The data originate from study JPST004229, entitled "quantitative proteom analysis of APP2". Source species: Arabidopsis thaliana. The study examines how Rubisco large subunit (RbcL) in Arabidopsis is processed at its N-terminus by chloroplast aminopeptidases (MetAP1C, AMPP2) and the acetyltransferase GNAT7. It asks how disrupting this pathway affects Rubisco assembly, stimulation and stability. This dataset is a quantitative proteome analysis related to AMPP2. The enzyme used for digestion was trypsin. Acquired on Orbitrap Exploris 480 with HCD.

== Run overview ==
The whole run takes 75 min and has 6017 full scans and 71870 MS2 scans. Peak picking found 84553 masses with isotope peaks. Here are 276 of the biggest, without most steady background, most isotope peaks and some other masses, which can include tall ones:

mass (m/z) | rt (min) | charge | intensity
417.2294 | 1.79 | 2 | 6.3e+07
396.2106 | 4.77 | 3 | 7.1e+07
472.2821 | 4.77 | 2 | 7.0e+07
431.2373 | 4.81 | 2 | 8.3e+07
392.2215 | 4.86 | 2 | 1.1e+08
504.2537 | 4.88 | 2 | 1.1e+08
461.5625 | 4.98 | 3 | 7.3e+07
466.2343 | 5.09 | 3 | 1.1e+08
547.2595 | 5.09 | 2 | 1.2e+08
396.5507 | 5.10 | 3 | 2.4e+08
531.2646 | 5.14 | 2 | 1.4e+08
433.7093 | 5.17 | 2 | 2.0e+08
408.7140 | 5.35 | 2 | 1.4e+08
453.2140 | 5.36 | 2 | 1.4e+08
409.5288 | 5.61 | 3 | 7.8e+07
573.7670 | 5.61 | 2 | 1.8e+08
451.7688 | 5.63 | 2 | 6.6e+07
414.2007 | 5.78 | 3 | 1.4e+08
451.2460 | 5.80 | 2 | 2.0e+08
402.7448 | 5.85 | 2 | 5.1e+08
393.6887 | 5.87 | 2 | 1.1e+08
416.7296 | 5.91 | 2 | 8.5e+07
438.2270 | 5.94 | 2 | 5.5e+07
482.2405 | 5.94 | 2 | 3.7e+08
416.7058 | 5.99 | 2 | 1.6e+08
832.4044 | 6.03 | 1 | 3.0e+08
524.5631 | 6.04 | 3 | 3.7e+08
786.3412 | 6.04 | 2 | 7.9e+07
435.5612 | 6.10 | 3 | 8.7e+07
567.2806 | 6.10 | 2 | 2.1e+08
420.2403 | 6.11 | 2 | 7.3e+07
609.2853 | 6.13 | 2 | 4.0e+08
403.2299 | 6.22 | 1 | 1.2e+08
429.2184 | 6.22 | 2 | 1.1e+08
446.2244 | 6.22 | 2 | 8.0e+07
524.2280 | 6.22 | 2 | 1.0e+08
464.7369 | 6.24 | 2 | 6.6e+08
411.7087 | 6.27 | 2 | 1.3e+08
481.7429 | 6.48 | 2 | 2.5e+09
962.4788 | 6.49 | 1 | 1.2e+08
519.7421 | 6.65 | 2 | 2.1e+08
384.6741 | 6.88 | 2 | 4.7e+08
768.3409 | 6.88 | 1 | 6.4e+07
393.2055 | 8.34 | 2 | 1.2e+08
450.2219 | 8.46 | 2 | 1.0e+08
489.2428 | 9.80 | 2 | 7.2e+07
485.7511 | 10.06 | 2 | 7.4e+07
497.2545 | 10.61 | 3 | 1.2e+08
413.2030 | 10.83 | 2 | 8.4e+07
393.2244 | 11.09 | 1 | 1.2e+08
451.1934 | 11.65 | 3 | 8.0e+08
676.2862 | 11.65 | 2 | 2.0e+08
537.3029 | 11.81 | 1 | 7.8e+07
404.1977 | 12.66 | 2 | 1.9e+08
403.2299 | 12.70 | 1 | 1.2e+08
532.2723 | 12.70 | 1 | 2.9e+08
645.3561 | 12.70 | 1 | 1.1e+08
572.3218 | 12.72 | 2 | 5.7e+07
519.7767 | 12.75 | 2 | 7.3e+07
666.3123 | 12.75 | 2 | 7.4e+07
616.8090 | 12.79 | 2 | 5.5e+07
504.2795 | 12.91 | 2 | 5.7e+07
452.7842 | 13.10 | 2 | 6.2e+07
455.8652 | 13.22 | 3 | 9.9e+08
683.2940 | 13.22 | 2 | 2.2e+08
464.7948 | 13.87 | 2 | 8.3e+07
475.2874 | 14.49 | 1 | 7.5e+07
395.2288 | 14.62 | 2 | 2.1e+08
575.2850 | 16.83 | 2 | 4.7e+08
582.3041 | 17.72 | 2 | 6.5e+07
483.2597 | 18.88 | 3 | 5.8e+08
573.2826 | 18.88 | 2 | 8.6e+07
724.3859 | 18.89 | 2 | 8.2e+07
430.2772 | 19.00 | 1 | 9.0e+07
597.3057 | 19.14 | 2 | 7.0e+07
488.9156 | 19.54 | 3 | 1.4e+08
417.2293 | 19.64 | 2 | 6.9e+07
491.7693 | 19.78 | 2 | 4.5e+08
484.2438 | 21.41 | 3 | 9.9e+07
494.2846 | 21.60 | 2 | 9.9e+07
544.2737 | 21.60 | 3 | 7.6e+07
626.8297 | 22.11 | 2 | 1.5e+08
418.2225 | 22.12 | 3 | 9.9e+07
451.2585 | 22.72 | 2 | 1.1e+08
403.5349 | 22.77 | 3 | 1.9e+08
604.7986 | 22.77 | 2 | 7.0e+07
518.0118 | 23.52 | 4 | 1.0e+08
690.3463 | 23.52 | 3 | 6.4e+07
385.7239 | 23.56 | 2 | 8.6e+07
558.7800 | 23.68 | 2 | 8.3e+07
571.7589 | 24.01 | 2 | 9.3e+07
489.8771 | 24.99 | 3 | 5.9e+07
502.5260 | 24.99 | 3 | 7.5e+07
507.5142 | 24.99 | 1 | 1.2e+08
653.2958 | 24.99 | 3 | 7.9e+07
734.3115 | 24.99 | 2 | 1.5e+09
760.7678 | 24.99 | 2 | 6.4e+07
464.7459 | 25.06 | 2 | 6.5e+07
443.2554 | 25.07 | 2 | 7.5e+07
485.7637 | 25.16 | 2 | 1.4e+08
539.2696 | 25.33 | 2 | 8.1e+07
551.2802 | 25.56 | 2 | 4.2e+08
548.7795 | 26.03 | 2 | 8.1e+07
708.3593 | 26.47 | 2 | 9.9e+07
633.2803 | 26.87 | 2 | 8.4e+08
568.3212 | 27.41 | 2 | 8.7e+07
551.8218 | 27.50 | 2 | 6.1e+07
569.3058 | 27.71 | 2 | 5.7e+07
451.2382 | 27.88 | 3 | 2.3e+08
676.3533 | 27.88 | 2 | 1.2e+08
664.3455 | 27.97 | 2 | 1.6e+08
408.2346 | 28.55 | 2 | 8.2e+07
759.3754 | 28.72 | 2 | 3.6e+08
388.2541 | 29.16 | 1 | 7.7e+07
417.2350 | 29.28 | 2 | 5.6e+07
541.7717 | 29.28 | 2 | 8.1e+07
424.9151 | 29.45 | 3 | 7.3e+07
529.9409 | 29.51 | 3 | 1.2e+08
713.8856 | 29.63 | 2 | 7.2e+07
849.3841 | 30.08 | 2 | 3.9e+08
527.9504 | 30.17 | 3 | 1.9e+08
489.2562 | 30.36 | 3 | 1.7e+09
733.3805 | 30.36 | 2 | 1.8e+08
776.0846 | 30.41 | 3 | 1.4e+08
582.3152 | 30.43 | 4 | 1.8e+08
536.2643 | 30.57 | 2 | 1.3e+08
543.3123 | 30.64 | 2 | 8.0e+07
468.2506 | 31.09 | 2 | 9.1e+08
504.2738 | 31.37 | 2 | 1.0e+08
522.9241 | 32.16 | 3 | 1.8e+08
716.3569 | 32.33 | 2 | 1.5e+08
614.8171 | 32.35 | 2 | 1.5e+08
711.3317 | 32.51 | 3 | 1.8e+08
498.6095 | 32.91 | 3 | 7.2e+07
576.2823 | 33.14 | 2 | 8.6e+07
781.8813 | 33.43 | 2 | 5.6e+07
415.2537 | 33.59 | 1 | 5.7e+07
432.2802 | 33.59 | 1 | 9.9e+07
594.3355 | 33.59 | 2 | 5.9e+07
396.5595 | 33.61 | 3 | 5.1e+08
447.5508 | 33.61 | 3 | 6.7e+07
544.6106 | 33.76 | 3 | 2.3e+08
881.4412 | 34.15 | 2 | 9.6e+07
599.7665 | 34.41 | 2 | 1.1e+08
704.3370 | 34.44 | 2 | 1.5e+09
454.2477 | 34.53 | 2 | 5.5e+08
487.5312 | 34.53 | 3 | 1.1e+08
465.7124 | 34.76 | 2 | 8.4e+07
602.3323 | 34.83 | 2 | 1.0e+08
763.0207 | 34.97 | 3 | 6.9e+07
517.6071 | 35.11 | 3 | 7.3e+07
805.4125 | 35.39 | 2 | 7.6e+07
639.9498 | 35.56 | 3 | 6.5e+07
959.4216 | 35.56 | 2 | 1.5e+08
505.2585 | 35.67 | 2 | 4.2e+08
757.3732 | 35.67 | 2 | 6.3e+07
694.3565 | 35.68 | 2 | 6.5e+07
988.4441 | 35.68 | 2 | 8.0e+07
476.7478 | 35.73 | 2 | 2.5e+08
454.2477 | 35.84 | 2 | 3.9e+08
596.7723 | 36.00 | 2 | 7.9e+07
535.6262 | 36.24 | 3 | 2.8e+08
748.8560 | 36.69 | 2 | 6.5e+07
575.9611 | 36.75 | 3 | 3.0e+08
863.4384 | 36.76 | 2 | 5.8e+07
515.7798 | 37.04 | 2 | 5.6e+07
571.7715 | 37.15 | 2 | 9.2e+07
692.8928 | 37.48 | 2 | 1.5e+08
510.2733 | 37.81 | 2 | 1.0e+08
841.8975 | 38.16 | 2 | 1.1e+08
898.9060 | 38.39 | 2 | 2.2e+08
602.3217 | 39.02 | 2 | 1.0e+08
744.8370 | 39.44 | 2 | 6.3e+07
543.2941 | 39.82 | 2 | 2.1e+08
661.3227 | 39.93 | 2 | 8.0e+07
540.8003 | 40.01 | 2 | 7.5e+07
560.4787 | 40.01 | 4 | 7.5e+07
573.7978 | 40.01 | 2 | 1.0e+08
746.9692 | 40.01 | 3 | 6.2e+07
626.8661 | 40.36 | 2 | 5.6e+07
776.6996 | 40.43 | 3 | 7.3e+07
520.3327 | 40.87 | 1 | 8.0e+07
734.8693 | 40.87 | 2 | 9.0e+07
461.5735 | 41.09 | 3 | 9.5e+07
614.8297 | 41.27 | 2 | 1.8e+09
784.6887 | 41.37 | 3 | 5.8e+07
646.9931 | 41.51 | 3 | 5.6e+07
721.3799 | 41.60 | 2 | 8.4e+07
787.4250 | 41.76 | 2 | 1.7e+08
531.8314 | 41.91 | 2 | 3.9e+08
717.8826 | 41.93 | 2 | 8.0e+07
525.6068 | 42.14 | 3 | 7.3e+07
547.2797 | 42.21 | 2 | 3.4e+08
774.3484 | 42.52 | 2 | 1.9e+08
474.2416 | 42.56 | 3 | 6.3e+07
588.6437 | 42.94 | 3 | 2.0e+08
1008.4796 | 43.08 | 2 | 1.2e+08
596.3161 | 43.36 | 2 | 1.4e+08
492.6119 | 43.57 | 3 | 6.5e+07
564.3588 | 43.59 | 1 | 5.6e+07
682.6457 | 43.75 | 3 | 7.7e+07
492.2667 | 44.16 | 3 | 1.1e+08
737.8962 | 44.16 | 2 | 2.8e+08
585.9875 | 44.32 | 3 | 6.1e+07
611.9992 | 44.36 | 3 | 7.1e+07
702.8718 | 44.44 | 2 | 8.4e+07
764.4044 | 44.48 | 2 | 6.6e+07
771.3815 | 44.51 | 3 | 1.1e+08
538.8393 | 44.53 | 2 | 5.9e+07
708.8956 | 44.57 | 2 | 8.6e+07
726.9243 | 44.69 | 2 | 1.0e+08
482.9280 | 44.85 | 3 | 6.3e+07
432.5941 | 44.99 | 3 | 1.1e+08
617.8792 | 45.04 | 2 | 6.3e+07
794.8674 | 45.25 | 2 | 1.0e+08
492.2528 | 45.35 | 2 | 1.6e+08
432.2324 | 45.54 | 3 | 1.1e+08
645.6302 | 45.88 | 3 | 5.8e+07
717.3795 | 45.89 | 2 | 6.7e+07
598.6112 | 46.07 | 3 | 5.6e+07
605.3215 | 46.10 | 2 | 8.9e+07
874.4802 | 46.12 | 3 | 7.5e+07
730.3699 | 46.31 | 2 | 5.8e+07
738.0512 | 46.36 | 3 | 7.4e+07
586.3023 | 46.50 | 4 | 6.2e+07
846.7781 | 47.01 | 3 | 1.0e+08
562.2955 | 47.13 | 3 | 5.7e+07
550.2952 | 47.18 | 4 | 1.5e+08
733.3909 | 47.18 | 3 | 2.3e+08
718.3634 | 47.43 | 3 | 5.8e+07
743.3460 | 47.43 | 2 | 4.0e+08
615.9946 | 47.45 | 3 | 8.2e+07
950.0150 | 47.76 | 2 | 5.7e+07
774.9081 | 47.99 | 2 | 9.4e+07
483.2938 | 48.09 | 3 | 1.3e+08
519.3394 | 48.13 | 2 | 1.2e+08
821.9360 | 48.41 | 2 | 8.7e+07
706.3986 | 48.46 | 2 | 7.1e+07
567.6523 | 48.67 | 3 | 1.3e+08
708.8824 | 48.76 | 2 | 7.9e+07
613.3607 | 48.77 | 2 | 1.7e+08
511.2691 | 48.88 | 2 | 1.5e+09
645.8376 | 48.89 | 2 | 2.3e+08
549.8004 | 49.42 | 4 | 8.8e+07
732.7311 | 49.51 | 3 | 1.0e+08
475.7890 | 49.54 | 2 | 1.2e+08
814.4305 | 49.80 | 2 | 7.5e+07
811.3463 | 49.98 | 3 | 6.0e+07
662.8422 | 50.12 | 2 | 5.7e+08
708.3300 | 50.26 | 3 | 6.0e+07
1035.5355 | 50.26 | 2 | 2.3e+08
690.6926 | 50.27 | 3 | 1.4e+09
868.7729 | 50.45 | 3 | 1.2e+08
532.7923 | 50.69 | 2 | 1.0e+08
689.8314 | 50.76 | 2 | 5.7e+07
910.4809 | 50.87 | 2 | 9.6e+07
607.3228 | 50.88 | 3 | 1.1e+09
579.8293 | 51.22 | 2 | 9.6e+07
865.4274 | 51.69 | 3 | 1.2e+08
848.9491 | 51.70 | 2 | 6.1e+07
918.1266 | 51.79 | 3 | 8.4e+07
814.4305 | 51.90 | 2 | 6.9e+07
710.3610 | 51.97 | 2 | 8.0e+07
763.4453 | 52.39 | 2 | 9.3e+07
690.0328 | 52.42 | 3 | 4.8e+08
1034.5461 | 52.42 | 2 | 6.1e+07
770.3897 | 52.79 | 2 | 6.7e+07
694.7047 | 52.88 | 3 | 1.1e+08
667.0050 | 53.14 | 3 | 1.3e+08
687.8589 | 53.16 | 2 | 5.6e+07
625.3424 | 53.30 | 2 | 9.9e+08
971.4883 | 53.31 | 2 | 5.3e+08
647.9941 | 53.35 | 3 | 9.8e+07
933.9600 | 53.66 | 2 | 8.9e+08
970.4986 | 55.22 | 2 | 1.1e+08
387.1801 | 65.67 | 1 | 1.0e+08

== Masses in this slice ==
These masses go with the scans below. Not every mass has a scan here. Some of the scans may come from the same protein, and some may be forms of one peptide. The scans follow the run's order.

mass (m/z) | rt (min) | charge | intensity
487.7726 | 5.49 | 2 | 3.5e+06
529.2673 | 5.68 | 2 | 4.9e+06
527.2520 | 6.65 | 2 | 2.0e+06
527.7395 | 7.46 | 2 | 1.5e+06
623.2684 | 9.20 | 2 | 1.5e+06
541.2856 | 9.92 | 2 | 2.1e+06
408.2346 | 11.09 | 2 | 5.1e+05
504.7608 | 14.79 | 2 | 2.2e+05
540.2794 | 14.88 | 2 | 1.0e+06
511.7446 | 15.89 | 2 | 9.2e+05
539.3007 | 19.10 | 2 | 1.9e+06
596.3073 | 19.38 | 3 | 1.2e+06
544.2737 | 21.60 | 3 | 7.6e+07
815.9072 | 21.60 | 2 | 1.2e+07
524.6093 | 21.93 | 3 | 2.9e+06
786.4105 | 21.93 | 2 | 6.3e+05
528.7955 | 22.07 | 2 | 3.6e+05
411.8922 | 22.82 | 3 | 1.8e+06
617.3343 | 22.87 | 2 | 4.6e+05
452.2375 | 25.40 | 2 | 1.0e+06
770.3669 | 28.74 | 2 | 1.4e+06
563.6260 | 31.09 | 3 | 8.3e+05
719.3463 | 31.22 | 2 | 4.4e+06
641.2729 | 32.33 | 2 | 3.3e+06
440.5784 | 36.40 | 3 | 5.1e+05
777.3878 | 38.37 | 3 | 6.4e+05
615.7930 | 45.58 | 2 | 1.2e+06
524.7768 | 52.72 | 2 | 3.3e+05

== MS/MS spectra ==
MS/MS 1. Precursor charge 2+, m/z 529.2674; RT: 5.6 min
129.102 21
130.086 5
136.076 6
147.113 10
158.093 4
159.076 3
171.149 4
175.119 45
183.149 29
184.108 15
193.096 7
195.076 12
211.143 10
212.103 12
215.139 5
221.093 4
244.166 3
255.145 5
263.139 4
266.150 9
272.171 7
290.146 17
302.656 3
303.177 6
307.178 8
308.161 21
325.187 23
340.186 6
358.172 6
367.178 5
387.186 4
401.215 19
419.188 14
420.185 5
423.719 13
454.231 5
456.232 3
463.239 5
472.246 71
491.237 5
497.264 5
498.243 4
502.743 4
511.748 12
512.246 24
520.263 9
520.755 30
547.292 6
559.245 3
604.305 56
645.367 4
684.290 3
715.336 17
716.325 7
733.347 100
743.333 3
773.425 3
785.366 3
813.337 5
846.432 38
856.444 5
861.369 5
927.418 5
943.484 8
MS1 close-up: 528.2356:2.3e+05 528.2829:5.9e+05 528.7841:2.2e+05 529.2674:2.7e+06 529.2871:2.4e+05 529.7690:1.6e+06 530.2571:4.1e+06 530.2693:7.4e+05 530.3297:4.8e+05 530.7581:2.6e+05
Call: NPIEGKEDR, probability 99%
From: glucose-6-phosphate 1-epimerase (At5g66530, Q9FJY6)
Labelled peaks:
175.119	y1
290.146	y2
419.188	y3
604.305	y5
302.656	y5++
733.347	y6
367.178	y6++
846.432	y7
423.719	y7++
943.484	y8
472.246	y8++
212.103	b2
325.187	b3
454.231	b4
158.093	y1-NH3
715.336	y6-H2O
716.325	y6-NH3
358.172	y6-H2O++
463.239	y8-H2O++
195.076	b2-NH3
307.178	b3-H2O
308.161	b3-NH3
184.108	a2
520.263	parent-H2O++
520.755	parent-NH3++
183.149	internal PI-CO
211.143	internal PI
340.186	internal PIE

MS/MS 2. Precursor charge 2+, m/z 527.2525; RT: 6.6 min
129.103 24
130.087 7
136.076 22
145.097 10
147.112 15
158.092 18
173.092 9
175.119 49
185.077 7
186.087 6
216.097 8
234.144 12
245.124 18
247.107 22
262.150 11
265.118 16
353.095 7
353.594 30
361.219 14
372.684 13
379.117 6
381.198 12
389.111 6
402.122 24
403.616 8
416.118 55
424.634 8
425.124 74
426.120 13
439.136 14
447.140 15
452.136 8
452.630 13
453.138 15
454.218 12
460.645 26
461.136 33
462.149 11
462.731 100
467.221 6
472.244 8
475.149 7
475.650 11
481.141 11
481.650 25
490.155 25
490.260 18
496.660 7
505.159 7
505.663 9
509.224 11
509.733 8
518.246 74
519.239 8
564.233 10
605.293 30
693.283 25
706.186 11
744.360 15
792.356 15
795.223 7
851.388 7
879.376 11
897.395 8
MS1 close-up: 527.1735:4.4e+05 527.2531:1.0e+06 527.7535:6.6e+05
Call: EYRDEVSR, probability 99%
From: hypothetical protein (AT9943_LOCUS1391, A0A7G2DTK3)
Labelled peaks:
175.119	y1
262.150	y2
361.219	y3
490.260	y4
605.293	y5
381.198	y6++
462.731	y7++
564.233	b4
693.283	b5
792.356	b6
879.376	b7
158.092	y1-NH3
245.124	y2-NH3
472.244	y4-H2O
744.360	y6-NH3
372.684	y6-NH3++
454.218	y7-NH3++
265.118	a2
851.388	a7
518.246	parent-H2O++
136.076	immonium Y

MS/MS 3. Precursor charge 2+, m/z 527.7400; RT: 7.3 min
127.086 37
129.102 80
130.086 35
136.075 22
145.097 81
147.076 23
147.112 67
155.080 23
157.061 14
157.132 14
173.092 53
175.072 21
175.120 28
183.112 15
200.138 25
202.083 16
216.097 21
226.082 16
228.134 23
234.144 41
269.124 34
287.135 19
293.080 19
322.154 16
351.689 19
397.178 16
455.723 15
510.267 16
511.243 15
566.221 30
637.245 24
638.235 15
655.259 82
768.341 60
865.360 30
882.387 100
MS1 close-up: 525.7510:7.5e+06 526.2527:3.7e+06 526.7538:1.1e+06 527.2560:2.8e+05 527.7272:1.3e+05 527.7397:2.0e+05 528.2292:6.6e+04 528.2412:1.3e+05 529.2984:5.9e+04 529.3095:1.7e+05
Call: ATNLEM[+31.9898]ESK, probability 85%; alternatively anything else, probability 15%
From: ATP synthase subunit beta, chloroplastic (atpB, P19366)
Labelled peaks:
147.112	y1
234.144	y2
655.259	y5
768.341	y6
882.387	y7
173.092	b2
287.135	b3
129.102	y1-H2O
130.086	y1-NH3
637.245	y5-H2O
638.235	y5-NH3
865.360	y7-NH3
155.080	b2-H2O
269.124	b3-H2O
145.097	a2
200.138	internal NL-CO
216.097	internal TN
228.134	internal NL
293.080	internal EM[+31.9898]

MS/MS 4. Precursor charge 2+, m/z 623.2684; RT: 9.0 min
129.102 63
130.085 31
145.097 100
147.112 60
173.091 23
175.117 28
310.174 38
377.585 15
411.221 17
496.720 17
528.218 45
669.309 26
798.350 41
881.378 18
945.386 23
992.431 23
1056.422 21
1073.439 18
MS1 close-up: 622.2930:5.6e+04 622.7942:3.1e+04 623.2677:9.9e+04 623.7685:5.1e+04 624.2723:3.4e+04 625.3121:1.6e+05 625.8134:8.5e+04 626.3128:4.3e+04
Call: TAQM[+15.9949]EEETYK, probability 99%
From: Temperature-induced lipocalin-1 (TIL, Q9FGT8)
Labelled peaks:
147.112	y1
310.174	y2
411.221	y3
669.309	y5
798.350	y6
945.386	y7
1073.439	y8
173.091	b2
129.102	y1-H2O
130.085	y1-NH3
1056.422	y8-NH3
528.218	y8-H2O++
145.097	a2

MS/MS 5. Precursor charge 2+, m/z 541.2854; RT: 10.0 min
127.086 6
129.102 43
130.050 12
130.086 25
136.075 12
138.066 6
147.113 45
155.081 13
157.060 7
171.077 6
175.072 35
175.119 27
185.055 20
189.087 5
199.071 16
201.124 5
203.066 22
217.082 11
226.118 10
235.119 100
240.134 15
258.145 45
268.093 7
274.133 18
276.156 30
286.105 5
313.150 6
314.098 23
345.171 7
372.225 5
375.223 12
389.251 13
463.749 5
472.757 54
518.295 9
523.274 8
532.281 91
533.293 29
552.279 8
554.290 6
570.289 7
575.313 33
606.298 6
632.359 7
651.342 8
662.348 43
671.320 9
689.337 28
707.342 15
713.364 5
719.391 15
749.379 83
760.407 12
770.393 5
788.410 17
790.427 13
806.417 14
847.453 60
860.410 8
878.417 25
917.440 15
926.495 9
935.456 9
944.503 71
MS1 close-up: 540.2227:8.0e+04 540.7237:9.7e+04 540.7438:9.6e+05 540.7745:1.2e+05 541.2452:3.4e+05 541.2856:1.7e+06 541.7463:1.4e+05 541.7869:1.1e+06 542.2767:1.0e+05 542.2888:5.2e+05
Call: HPGASVGTVEK, probability 99%
From: hypothetical protein (AT9943_LOCUS1391, A0A7G2DTK3)
Labelled peaks:
147.113	y1
276.156	y2
375.223	y3
533.293	y5
632.359	y6
719.391	y7
790.427	y8
847.453	y9
944.503	y10
472.757	y10++
235.119	b2
606.298	b7
707.342	b8
806.417	b9
935.456	b10
129.102	y1-H2O
130.086	y1-NH3
258.145	y2-H2O
926.495	y10-H2O
463.749	y10-H2O++
274.133	b3-H2O
345.171	b4-H2O
689.337	b8-H2O
788.410	b9-H2O
917.440	b10-H2O
532.281	parent-H2O++
127.086	internal PG-CO
155.081	internal PG
201.124	internal TV
226.118	internal PGA
313.150	internal PGAS
Looks chimeric with: DSESSGELTR, charge 2, m/z 540.74; its peaks: y1 175.119, b2 203.066, y3 389.251, y4 518.295, y5 575.313, y6 662.348, y7 749.379, y8 878.417

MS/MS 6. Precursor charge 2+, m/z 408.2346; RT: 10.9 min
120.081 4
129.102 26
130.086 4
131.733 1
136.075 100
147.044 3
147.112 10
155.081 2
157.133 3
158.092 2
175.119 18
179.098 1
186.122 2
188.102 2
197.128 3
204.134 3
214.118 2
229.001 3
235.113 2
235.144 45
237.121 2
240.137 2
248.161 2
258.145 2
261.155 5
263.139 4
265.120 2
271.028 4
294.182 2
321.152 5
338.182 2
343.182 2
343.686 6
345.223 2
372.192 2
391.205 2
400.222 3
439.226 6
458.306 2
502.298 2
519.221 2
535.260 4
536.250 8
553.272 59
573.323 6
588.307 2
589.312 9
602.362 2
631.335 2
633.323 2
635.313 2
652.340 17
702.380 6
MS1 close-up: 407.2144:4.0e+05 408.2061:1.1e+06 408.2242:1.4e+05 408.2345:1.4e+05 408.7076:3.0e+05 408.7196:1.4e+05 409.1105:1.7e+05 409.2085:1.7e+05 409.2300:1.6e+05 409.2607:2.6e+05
Call: no peptide assigned

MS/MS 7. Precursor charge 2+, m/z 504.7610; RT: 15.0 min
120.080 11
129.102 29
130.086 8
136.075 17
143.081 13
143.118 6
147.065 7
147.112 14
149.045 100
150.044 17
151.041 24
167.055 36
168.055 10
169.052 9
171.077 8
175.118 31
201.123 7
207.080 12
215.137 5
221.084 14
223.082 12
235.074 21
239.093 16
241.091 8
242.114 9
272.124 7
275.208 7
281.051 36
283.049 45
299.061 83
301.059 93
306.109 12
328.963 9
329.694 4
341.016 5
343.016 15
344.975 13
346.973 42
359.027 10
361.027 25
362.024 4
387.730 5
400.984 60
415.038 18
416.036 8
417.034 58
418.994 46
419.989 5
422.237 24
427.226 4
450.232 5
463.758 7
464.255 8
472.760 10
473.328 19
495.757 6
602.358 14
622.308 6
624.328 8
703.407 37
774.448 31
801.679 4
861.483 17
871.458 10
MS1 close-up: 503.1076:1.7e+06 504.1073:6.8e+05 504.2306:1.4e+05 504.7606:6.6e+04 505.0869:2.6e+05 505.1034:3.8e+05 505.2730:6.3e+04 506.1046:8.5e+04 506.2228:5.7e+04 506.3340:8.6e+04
Call: M[+15.9949]SATEGLKR, probability 99%
From: ATP synthase subunit beta, chloroplastic (atpB, P19366)
Labelled peaks:
175.118	y1
473.328	y4
602.358	y5
703.407	y6
774.448	y7
387.730	y7++
861.483	y8
235.074	b2
306.109	b3
422.237	y8-H2O++
171.077	b2-CH4SO
242.114	b3-CH4SO
207.080	a2
472.760	parent-CH4SO++
495.757	parent-H2O++

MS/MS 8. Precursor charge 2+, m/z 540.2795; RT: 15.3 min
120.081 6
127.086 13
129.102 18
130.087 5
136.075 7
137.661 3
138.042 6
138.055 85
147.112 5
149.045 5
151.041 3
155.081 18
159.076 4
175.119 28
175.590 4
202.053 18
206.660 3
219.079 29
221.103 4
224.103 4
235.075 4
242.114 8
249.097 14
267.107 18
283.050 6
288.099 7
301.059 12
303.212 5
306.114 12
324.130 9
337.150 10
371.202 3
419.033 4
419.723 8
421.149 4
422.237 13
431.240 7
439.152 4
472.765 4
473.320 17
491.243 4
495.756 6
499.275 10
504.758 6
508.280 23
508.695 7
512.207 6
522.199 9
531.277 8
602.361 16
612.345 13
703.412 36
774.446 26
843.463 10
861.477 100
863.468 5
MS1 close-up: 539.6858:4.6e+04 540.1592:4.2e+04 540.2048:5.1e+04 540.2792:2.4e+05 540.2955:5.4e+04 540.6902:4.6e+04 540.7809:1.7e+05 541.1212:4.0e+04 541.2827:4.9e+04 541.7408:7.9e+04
Against scan 7, the neutral mass is about 71.04 Da heavier. Recurring here: scan 7's y1, y4, y5, y6, y7 and y8. Moved by the same mass: that scan's b2 to 306.114 (b3 here).
Call: AM[+15.9949]SATEGLKR, probability 99%
From: ATP synthase subunit beta, chloroplastic (atpB, P19366)
Labelled peaks:
175.119	y1
303.212	y2
473.320	y4
602.361	y5
703.412	y6
774.446	y7
861.477	y8
431.240	y8++
504.758	y9++
219.079	b2
306.114	b3
843.463	y8-H2O
422.237	y8-H2O++
495.756	y9-H2O++
155.081	b2-CH4SO
242.114	b3-CH4SO
288.099	b3-H2O
508.280	parent-CH4SO++
531.277	parent-H2O++
159.076	internal SA
235.075	internal M[+15.9949]S

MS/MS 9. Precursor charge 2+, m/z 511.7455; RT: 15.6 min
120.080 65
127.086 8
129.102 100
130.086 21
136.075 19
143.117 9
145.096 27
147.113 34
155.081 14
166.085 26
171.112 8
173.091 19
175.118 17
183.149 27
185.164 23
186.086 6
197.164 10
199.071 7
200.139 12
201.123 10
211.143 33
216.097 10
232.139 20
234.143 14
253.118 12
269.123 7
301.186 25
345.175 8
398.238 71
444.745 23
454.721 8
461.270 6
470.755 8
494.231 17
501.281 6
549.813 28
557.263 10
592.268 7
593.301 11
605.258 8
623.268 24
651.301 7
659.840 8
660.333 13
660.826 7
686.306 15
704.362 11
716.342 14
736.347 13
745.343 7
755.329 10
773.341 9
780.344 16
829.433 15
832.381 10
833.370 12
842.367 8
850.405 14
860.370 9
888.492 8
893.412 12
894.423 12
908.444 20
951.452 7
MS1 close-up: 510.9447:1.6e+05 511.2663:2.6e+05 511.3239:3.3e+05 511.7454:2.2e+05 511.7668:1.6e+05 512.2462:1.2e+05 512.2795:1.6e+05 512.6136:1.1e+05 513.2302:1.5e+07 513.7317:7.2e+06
Compared with scan 3, the neutral mass is about 31.99 Da lighter. The peaks in common include scan 3's b2, y1 and y2. Shifted by that mass: scan 3's y5 to 623.268, y6 to 736.347, y7 to 850.405.
Call: ATNLEMESK, probability 99%
From: ATP synthase subunit beta, chloroplastic (atpB, P19366)
Labelled peaks:
147.113	y1
234.143	y2
494.231	y4
623.268	y5
736.347	y6
850.405	y7
951.452	y8
173.091	b2
129.102	y1-H2O
130.086	y1-NH3
345.175	y3-H2O
605.258	y5-H2O
832.381	y7-H2O
833.370	y7-NH3
155.081	b2-H2O
269.123	b3-H2O
145.096	a2

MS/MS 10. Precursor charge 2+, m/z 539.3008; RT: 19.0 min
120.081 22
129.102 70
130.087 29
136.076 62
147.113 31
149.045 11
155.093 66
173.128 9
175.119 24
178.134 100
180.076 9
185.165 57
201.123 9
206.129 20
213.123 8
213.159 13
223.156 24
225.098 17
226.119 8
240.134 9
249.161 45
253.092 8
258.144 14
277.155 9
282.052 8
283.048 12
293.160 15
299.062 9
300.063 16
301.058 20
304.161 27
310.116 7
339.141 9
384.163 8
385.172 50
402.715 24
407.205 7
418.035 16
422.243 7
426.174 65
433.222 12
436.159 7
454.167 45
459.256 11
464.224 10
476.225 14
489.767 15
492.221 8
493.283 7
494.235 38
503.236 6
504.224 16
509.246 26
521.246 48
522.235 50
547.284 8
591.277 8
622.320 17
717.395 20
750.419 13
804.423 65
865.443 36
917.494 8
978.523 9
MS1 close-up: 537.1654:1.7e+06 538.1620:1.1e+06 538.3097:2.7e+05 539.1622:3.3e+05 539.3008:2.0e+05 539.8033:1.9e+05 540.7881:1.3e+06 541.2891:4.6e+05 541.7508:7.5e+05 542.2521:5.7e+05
Call: VLDKEAFQK, probability 99%
From: hypothetical protein (AT9943_LOCUS1391, A0A7G2DTK3)
Labelled peaks:
147.113	y1
422.243	y3
493.283	y4
622.320	y5
750.419	y6
865.443	y7
433.222	y7++
978.523	y8
489.767	y8++
213.159	b2
293.160	b5++
129.102	y1-H2O
130.087	y1-NH3
258.144	y2-NH3
185.165	a2
120.081	immonium F

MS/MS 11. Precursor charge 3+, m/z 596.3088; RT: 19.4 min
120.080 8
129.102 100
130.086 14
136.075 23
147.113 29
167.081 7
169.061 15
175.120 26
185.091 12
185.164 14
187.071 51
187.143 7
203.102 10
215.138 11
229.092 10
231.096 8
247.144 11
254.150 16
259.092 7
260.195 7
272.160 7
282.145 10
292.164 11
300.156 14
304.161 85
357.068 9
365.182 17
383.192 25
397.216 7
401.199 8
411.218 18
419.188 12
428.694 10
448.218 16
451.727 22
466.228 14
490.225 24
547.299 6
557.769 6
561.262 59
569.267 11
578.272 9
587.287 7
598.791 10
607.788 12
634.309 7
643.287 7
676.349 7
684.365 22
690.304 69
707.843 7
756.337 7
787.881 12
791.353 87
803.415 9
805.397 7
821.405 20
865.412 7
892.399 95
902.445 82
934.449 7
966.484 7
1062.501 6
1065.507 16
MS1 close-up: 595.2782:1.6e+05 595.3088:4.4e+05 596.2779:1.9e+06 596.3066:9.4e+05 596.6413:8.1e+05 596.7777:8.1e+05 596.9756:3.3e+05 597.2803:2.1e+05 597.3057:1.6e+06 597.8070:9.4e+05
Call: RIVGEEHYETAQQVK, probability 70%; alternatively anything else, probability 30%
From: ATP synthase subunit beta, chloroplastic (atpB, P19366), if the peptide is right
Labelled peaks:
147.113	y1
803.415	y7
966.484	y8
684.365	b6
411.218	b7++
607.788	b10++
129.102	y1-H2O
130.086	y1-NH3
598.791	b10-H2O++
634.309	b11-H2O++
136.075	immonium Y

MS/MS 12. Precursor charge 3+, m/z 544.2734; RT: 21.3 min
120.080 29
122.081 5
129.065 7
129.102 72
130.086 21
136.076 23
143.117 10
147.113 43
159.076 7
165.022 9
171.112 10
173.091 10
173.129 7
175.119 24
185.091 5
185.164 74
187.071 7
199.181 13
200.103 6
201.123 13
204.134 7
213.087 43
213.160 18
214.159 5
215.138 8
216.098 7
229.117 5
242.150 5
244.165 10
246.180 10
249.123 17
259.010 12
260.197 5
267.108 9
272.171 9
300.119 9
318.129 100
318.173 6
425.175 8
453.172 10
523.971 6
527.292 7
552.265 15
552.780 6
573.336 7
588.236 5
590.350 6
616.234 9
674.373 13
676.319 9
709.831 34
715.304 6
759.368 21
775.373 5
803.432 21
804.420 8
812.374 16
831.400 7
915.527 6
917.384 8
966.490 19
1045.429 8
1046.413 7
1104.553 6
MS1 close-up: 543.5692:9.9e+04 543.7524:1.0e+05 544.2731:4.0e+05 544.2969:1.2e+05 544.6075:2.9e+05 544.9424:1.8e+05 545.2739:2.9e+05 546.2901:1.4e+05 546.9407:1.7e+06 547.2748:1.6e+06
Call: IVGEEHYETAQQVK, probability 99%
From: ATP synthase subunit beta, chloroplastic (atpB, P19366)
Labelled peaks:
147.113	y1
246.180	y2
573.336	y5
674.373	y6
803.432	y7
966.490	y8
709.831	y12++
759.368	y13++
213.160	b2
129.102	y1-H2O
130.086	y1-NH3
185.164	a2
453.172	internal GEEH
136.076	immonium Y

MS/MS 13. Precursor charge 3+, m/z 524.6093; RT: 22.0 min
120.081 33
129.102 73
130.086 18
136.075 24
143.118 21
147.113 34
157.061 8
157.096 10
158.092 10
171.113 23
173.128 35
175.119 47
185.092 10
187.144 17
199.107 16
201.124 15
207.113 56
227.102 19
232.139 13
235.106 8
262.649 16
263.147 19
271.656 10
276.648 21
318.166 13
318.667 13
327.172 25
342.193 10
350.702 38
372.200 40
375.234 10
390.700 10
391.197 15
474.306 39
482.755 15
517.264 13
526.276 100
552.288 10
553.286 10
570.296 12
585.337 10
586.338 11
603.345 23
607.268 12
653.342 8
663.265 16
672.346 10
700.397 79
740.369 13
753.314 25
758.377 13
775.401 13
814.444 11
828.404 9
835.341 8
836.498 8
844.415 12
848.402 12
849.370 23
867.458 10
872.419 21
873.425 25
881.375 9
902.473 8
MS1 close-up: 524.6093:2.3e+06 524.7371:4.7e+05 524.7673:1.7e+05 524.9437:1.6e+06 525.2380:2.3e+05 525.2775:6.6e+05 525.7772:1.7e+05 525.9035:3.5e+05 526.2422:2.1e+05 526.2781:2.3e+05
Call: RTNPTTSNPEVSIR, probability 99%
From: ATP synthase subunit beta, chloroplastic (atpB, P19366)
Labelled peaks:
175.119	y1
375.234	y3
474.306	y4
603.345	y5
700.397	y6
350.702	y6++
814.444	y7
552.288	y10++
372.200	b3
570.296	b5
758.377	b7
872.419	b8
158.092	y1-NH3
585.337	y5-H2O
342.193	y6-NH3++
276.648	b5-H2O++
653.342	b6-H2O
327.172	b6-H2O++
740.369	b7-H2O

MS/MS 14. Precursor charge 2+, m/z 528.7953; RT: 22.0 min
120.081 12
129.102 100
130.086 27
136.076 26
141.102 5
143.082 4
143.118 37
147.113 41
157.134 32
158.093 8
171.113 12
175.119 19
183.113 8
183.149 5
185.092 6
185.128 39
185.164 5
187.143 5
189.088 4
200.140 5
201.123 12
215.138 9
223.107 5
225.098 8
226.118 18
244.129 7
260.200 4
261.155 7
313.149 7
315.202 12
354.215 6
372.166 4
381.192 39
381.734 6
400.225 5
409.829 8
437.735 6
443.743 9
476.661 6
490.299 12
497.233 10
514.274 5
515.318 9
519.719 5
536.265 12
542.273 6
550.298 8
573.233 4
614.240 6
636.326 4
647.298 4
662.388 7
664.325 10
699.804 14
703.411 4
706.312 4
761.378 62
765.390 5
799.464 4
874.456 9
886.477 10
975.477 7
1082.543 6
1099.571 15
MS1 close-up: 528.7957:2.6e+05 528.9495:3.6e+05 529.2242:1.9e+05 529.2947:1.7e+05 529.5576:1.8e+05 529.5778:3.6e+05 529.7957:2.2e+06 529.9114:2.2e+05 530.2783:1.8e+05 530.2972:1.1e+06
Call: AVSHFPTAVK, probability 98%
From: hypothetical protein (AT9943_LOCUS1391, A0A7G2DTK3)
Labelled peaks:
147.113	y1
515.318	y5
662.388	y6
400.225	y7++
886.477	y8
443.743	y8++
171.113	b2
542.273	b5
129.102	y1-H2O
130.086	y1-NH3
143.118	a2
514.274	a5
372.166	internal SHF
120.081	immonium F

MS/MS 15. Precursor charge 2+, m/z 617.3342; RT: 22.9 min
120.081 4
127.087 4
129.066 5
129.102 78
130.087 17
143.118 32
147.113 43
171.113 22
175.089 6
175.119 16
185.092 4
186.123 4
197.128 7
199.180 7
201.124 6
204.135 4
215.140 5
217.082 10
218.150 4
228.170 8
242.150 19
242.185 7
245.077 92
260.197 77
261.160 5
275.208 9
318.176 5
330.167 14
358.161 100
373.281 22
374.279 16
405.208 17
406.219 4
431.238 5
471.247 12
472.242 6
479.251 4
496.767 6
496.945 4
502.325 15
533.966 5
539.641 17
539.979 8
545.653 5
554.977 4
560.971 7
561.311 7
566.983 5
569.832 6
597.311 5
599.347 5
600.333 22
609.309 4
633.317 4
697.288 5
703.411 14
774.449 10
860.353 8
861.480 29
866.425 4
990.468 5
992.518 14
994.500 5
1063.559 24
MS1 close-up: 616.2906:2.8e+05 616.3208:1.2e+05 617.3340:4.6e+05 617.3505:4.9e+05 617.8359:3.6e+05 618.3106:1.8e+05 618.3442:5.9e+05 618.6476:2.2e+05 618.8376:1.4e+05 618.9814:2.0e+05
Against scan 8, the neutral mass is about 154.11 Da heavier. Recurring here: that scan's y1, y6, y7 and y8.
Call: AVAMSATEGLKR, probability 99%
From: ATP synthase subunit beta, chloroplastic (atpB, P19366)
Labelled peaks:
175.119	y1
703.411	y6
774.449	y7
861.480	y8
992.518	y9
496.767	y9++
1063.559	y10
171.113	b2
242.150	b3
143.118	a2

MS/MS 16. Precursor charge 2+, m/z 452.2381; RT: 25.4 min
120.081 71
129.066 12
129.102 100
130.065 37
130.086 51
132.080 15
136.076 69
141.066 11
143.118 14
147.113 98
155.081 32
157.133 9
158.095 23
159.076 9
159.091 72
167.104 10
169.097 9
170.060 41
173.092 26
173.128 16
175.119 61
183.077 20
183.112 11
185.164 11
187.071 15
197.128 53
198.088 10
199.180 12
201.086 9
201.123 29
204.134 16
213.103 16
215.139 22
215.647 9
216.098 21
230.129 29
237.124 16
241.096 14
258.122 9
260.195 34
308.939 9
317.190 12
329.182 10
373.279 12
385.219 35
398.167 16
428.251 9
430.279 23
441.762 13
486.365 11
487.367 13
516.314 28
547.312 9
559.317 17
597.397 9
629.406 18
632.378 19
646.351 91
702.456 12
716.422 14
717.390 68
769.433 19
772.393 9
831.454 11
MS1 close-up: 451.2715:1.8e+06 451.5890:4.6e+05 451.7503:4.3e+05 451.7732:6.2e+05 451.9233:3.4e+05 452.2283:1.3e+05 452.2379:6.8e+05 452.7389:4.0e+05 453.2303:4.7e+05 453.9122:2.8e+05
Call: WASEIAAR, probability 99%
From: hypothetical protein (AT9943_LOCUS1391, A0A7G2DTK3)
Labelled peaks:
175.119	y1
317.190	y3
430.279	y4
559.317	y5
646.351	y6
717.390	y7
258.122	b2
158.095	y1-NH3
230.129	a2
159.091	immonium W

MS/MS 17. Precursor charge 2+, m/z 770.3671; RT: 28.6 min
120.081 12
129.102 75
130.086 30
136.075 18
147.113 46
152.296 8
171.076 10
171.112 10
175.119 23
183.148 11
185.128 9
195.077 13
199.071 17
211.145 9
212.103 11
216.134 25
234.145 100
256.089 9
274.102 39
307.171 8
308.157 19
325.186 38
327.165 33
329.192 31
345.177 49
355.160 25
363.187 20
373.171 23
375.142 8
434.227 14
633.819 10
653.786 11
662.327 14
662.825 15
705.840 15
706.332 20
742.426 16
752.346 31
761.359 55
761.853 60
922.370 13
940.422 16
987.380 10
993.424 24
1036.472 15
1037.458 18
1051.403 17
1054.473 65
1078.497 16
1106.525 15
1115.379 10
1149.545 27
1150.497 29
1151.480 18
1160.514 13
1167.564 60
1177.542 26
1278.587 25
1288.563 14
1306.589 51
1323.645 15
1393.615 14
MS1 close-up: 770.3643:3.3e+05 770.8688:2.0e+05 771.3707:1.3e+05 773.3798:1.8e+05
Call: ESGVINEQNLAESK plus a sodium ion in place of a proton (+21.982 Da), site not determined, probability 45%; alternatively ESGVINEQNIAESK with a sodium ion in place of a proton (+21.982 Da) (unlocalised), probability 45%
Mass alone cannot separate the I and L versions.
From: ATP synthase subunit beta, chloroplastic (atpB, P19366)
Labelled peaks for the leading candidate:
147.113	y1
234.145	y2
363.187	y3
434.227	y4
940.422	y8
1054.473	y9
1167.564	y10
633.819	y11++
1323.645	y12
662.327	y12++
705.840	y13++
274.102	b3
373.171	b4
993.424	b9
1106.525	b10
1177.542	b11
1306.589	b12
1393.615	b13
129.102	y1-H2O
130.086	y1-NH3
216.134	y2-H2O
345.177	y3-H2O
1036.472	y9-H2O
1037.458	y9-NH3
1149.545	y10-H2O
199.071	b2-H2O
256.089	b3-H2O
355.160	b4-H2O
1160.514	b11-NH3
1288.563	b12-H2O
1278.587	a12
761.359	parent-H2O++
761.853	parent-NH3++
185.128	internal LA
662.825	y12++ iso1

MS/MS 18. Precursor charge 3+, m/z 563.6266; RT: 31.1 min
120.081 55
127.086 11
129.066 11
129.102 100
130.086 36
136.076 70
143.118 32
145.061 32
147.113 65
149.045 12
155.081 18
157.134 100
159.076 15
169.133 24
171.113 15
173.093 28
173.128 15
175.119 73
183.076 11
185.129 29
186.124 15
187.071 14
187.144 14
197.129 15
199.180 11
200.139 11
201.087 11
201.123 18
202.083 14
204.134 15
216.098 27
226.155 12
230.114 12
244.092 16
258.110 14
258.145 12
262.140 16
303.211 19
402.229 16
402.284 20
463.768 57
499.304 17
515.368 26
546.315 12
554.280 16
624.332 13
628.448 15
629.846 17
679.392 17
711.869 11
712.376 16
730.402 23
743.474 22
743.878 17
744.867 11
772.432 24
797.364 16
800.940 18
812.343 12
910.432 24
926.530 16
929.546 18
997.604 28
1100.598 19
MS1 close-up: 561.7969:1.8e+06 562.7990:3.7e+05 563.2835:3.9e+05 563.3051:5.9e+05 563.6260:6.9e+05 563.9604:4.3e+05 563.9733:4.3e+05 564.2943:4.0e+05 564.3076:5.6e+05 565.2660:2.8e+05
Call: ALQEM[+15.9949]GNGEDLLVKR, probability 99%
From: hypothetical protein (AT9943_LOCUS1391, A0A7G2DTK3)
Labelled peaks:
175.119	y1
303.211	y2
402.284	y3
515.368	y4
628.448	y5
743.474	y6
929.546	y8
1100.598	y10
624.332	y11++
185.129	b2
743.878	y13-H2O++
157.134	a2

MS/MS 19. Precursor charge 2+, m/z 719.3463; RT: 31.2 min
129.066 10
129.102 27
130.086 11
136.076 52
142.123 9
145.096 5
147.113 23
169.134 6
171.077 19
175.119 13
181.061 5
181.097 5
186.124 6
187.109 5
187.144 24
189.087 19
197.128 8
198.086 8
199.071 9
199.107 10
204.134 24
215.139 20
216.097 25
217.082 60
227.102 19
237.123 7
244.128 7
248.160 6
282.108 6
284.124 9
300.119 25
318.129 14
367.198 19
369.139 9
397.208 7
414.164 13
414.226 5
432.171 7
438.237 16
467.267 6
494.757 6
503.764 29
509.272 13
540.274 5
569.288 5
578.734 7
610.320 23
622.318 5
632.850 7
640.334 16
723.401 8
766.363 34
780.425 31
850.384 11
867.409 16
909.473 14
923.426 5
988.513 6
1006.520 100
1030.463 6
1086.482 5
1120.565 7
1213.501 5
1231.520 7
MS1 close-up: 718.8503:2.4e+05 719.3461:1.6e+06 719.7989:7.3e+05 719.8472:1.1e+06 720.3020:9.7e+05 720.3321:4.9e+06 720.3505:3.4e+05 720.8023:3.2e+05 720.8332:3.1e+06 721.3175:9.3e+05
Call: TDTNPEGLTAAYGK, probability 99%
From: hypothetical protein (AT9943_LOCUS1391, A0A7G2DTK3)
Labelled peaks:
147.113	y1
204.134	y2
367.198	y3
438.237	y4
509.272	y5
610.320	y6
723.401	y7
780.425	y8
909.473	y9
1006.520	y10
503.764	y10++
1120.565	y11
217.082	b2
318.129	b3
432.171	b4
129.102	y1-H2O
130.086	y1-NH3
186.124	y2-H2O
187.109	y2-NH3
988.513	y10-H2O
494.757	y10-H2O++
199.071	b2-H2O
300.119	b3-H2O
414.164	b4-H2O
189.087	a2
187.144	internal LT-CO
197.128	internal LT-H2O
198.086	internal TN-H2O
199.107	internal PE-CO
215.139	internal LT
216.097	internal TN
227.102	internal PE
244.128	internal TAA
284.124	internal PEG
397.208	internal PEGL
136.076	immonium Y

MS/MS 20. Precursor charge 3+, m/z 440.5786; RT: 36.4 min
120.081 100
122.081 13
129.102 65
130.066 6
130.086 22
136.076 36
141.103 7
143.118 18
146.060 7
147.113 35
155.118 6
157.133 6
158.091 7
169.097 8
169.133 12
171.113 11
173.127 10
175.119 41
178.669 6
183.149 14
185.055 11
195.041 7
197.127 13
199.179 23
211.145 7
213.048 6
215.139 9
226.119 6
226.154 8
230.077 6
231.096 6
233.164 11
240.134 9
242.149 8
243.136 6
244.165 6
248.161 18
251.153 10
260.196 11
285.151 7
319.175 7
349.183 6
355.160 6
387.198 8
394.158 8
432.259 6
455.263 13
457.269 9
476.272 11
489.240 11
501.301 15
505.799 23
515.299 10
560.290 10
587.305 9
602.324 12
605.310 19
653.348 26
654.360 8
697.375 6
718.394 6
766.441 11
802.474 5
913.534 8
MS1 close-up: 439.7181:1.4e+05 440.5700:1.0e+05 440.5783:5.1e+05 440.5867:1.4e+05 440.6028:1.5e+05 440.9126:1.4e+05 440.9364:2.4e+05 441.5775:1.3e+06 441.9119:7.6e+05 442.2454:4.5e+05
Call: KSAPAFIELDTK, probability 99%
From: ATP synthase subunit beta, chloroplastic (atpB, P19366)
Labelled peaks:
147.113	y1
248.161	y2
476.272	y4
605.310	y5
718.394	y6
455.263	b5
602.324	b6
587.305	b11++
129.102	y1-H2O
130.086	y1-NH3
240.134	internal APA
120.081	immonium F

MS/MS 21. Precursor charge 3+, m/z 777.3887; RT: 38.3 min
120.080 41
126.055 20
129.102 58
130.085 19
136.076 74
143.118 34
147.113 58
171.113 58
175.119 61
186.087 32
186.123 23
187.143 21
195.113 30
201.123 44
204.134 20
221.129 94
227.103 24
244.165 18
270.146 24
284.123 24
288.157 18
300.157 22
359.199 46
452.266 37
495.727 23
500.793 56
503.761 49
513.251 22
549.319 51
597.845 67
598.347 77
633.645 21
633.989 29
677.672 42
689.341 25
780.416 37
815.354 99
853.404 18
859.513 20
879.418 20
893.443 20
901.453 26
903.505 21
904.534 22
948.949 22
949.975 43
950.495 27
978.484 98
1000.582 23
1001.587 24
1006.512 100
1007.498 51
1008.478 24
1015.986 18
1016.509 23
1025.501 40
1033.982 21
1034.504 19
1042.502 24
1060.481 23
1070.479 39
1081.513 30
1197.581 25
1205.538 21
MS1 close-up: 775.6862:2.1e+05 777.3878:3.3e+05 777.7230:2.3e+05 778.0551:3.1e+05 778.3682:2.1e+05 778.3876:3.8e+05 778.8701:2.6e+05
Compared with scan 19, this peptide measures about 892.47 Da heavier. The peaks in common include scan 19's y1, y2, y8, y10 and y10++.
Call: LGEPPVDGKTDTNPEGLTAAYGK, probability 90%
From: hypothetical protein (AT9943_LOCUS1391, A0A7G2DTK3)
Labelled peaks:
147.113	y1
204.134	y2
780.416	y8
1006.512	y10
503.761	y10++
1015.986	y20++
677.672	y20+++
171.113	b2
300.157	b3
129.102	y1-H2O
130.085	y1-NH3
186.123	y2-H2O
1007.498	y20-NH3++
143.118	a2
284.123	internal GEP
136.076	immonium Y

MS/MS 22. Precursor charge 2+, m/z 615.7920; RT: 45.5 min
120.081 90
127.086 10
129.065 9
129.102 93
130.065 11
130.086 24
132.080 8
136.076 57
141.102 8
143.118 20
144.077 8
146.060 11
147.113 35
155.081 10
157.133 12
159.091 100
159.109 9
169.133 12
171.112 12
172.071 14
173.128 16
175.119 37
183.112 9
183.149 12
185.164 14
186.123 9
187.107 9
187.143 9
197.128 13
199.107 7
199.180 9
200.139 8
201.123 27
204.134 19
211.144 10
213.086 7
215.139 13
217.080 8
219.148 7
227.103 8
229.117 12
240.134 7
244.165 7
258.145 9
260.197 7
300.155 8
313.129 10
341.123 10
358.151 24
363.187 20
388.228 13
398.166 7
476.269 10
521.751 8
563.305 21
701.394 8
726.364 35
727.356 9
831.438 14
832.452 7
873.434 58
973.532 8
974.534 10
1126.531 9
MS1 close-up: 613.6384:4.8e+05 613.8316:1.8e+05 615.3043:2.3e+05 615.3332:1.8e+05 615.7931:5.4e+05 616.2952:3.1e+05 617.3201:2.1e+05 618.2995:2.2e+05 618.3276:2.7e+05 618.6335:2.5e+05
Call: NGWFYSLSEK, probability 99%
From: hypothetical protein (AT9943_LOCUS1391, A0A7G2DTK3)
Labelled peaks:
147.113	y1
363.187	y3
476.269	y4
563.305	y5
726.364	y6
873.434	y7
172.071	b2
358.151	b3
129.102	y1-H2O
130.086	y1-NH3
258.145	y2-H2O
521.751	y8-NH3++
341.123	b3-NH3
144.077	a2
173.128	internal SL-CO
183.112	internal SL-H2O
201.123	internal SL
217.080	internal SE
120.081	immonium F
136.076	immonium Y
159.091	immonium W

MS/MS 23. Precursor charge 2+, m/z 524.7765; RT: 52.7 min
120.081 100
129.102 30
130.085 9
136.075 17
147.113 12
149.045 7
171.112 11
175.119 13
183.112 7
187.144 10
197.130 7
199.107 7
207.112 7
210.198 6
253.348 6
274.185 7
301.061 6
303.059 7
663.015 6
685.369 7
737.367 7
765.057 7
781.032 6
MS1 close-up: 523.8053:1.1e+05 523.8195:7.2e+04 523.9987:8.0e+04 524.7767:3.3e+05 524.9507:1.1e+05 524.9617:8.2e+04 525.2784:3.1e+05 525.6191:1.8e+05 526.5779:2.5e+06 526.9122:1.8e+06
Call: no reliable match

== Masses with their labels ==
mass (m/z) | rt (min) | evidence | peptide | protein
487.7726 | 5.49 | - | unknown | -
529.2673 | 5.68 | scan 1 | NPIEGKEDR | glucose-6-phosphate 1-epimerase (Q9FJY6)
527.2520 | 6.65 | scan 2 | EYRDEVSR | hypothetical protein (A0A7G2DTK3)
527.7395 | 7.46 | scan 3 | ATNLEM[+31.9898]ESK | atpB
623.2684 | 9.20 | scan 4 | TAQM[+15.9949]EEETYK | TIL
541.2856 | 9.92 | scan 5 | HPGASVGTVEK | hypothetical protein (A0A7G2DTK3)
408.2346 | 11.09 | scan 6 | unknown | -
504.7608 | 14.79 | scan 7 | M[+15.9949]SATEGLKR | atpB
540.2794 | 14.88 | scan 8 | AM[+15.9949]SATEGLKR | atpB
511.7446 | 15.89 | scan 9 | ATNLEMESK | atpB
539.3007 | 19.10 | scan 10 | VLDKEAFQK | hypothetical protein (A0A7G2DTK3)
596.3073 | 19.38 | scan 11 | RIVGEEHYETAQQVK (uncertain) | atpB, if the peptide is right
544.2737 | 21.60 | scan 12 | IVGEEHYETAQQVK | atpB
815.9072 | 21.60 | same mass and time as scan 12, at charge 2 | IVGEEHYETAQQVK | atpB
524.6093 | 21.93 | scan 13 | RTNPTTSNPEVSIR | atpB
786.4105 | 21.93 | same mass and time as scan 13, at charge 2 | RTNPTTSNPEVSIR | atpB
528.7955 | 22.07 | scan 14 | AVSHFPTAVK | hypothetical protein (A0A7G2DTK3)
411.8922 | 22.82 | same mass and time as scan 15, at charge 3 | AVAMSATEGLKR | atpB
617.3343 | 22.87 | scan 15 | AVAMSATEGLKR | atpB
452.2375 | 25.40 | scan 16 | WASEIAAR | hypothetical protein (A0A7G2DTK3)
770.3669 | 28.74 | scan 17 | ESGVINEQNLAESK + a sodium ion in place of a proton (+21.982 Da) (site open) (I or L uncertain) | atpB
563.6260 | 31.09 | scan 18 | ALQEM[+15.9949]GNGEDLLVKR | hypothetical protein (A0A7G2DTK3)
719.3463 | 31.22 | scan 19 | TDTNPEGLTAAYGK | hypothetical protein (A0A7G2DTK3)
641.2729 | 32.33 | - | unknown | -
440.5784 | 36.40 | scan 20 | KSAPAFIELDTK | atpB
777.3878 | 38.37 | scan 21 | LGEPPVDGKTDTNPEGLTAAYGK | hypothetical protein (A0A7G2DTK3)
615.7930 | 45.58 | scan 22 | NGWFYSLSEK | hypothetical protein (A0A7G2DTK3)
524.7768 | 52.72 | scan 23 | unknown | -

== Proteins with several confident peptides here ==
- Scans 2, 5, 10, 14, 16, 18, 19, 21 and 22: 9 peptides of hypothetical protein (AT9943_LOCUS1391, A0A7G2DTK3). These scans cover residues 68-82, 150-180, 190-198, 217-235, 266-275 and 281-290 of its 404 residues.
- Scans 3, 7, 8, 9, 12, 13, 15, 17 and 20: 8 peptides of ATP synthase subunit beta, chloroplastic (atpB, P19366). These scans cover residues 2-15, 76-87, 134-145, 218-231, 379-392 and 487-495 of its 498 residues. Scan 11 may belong here too.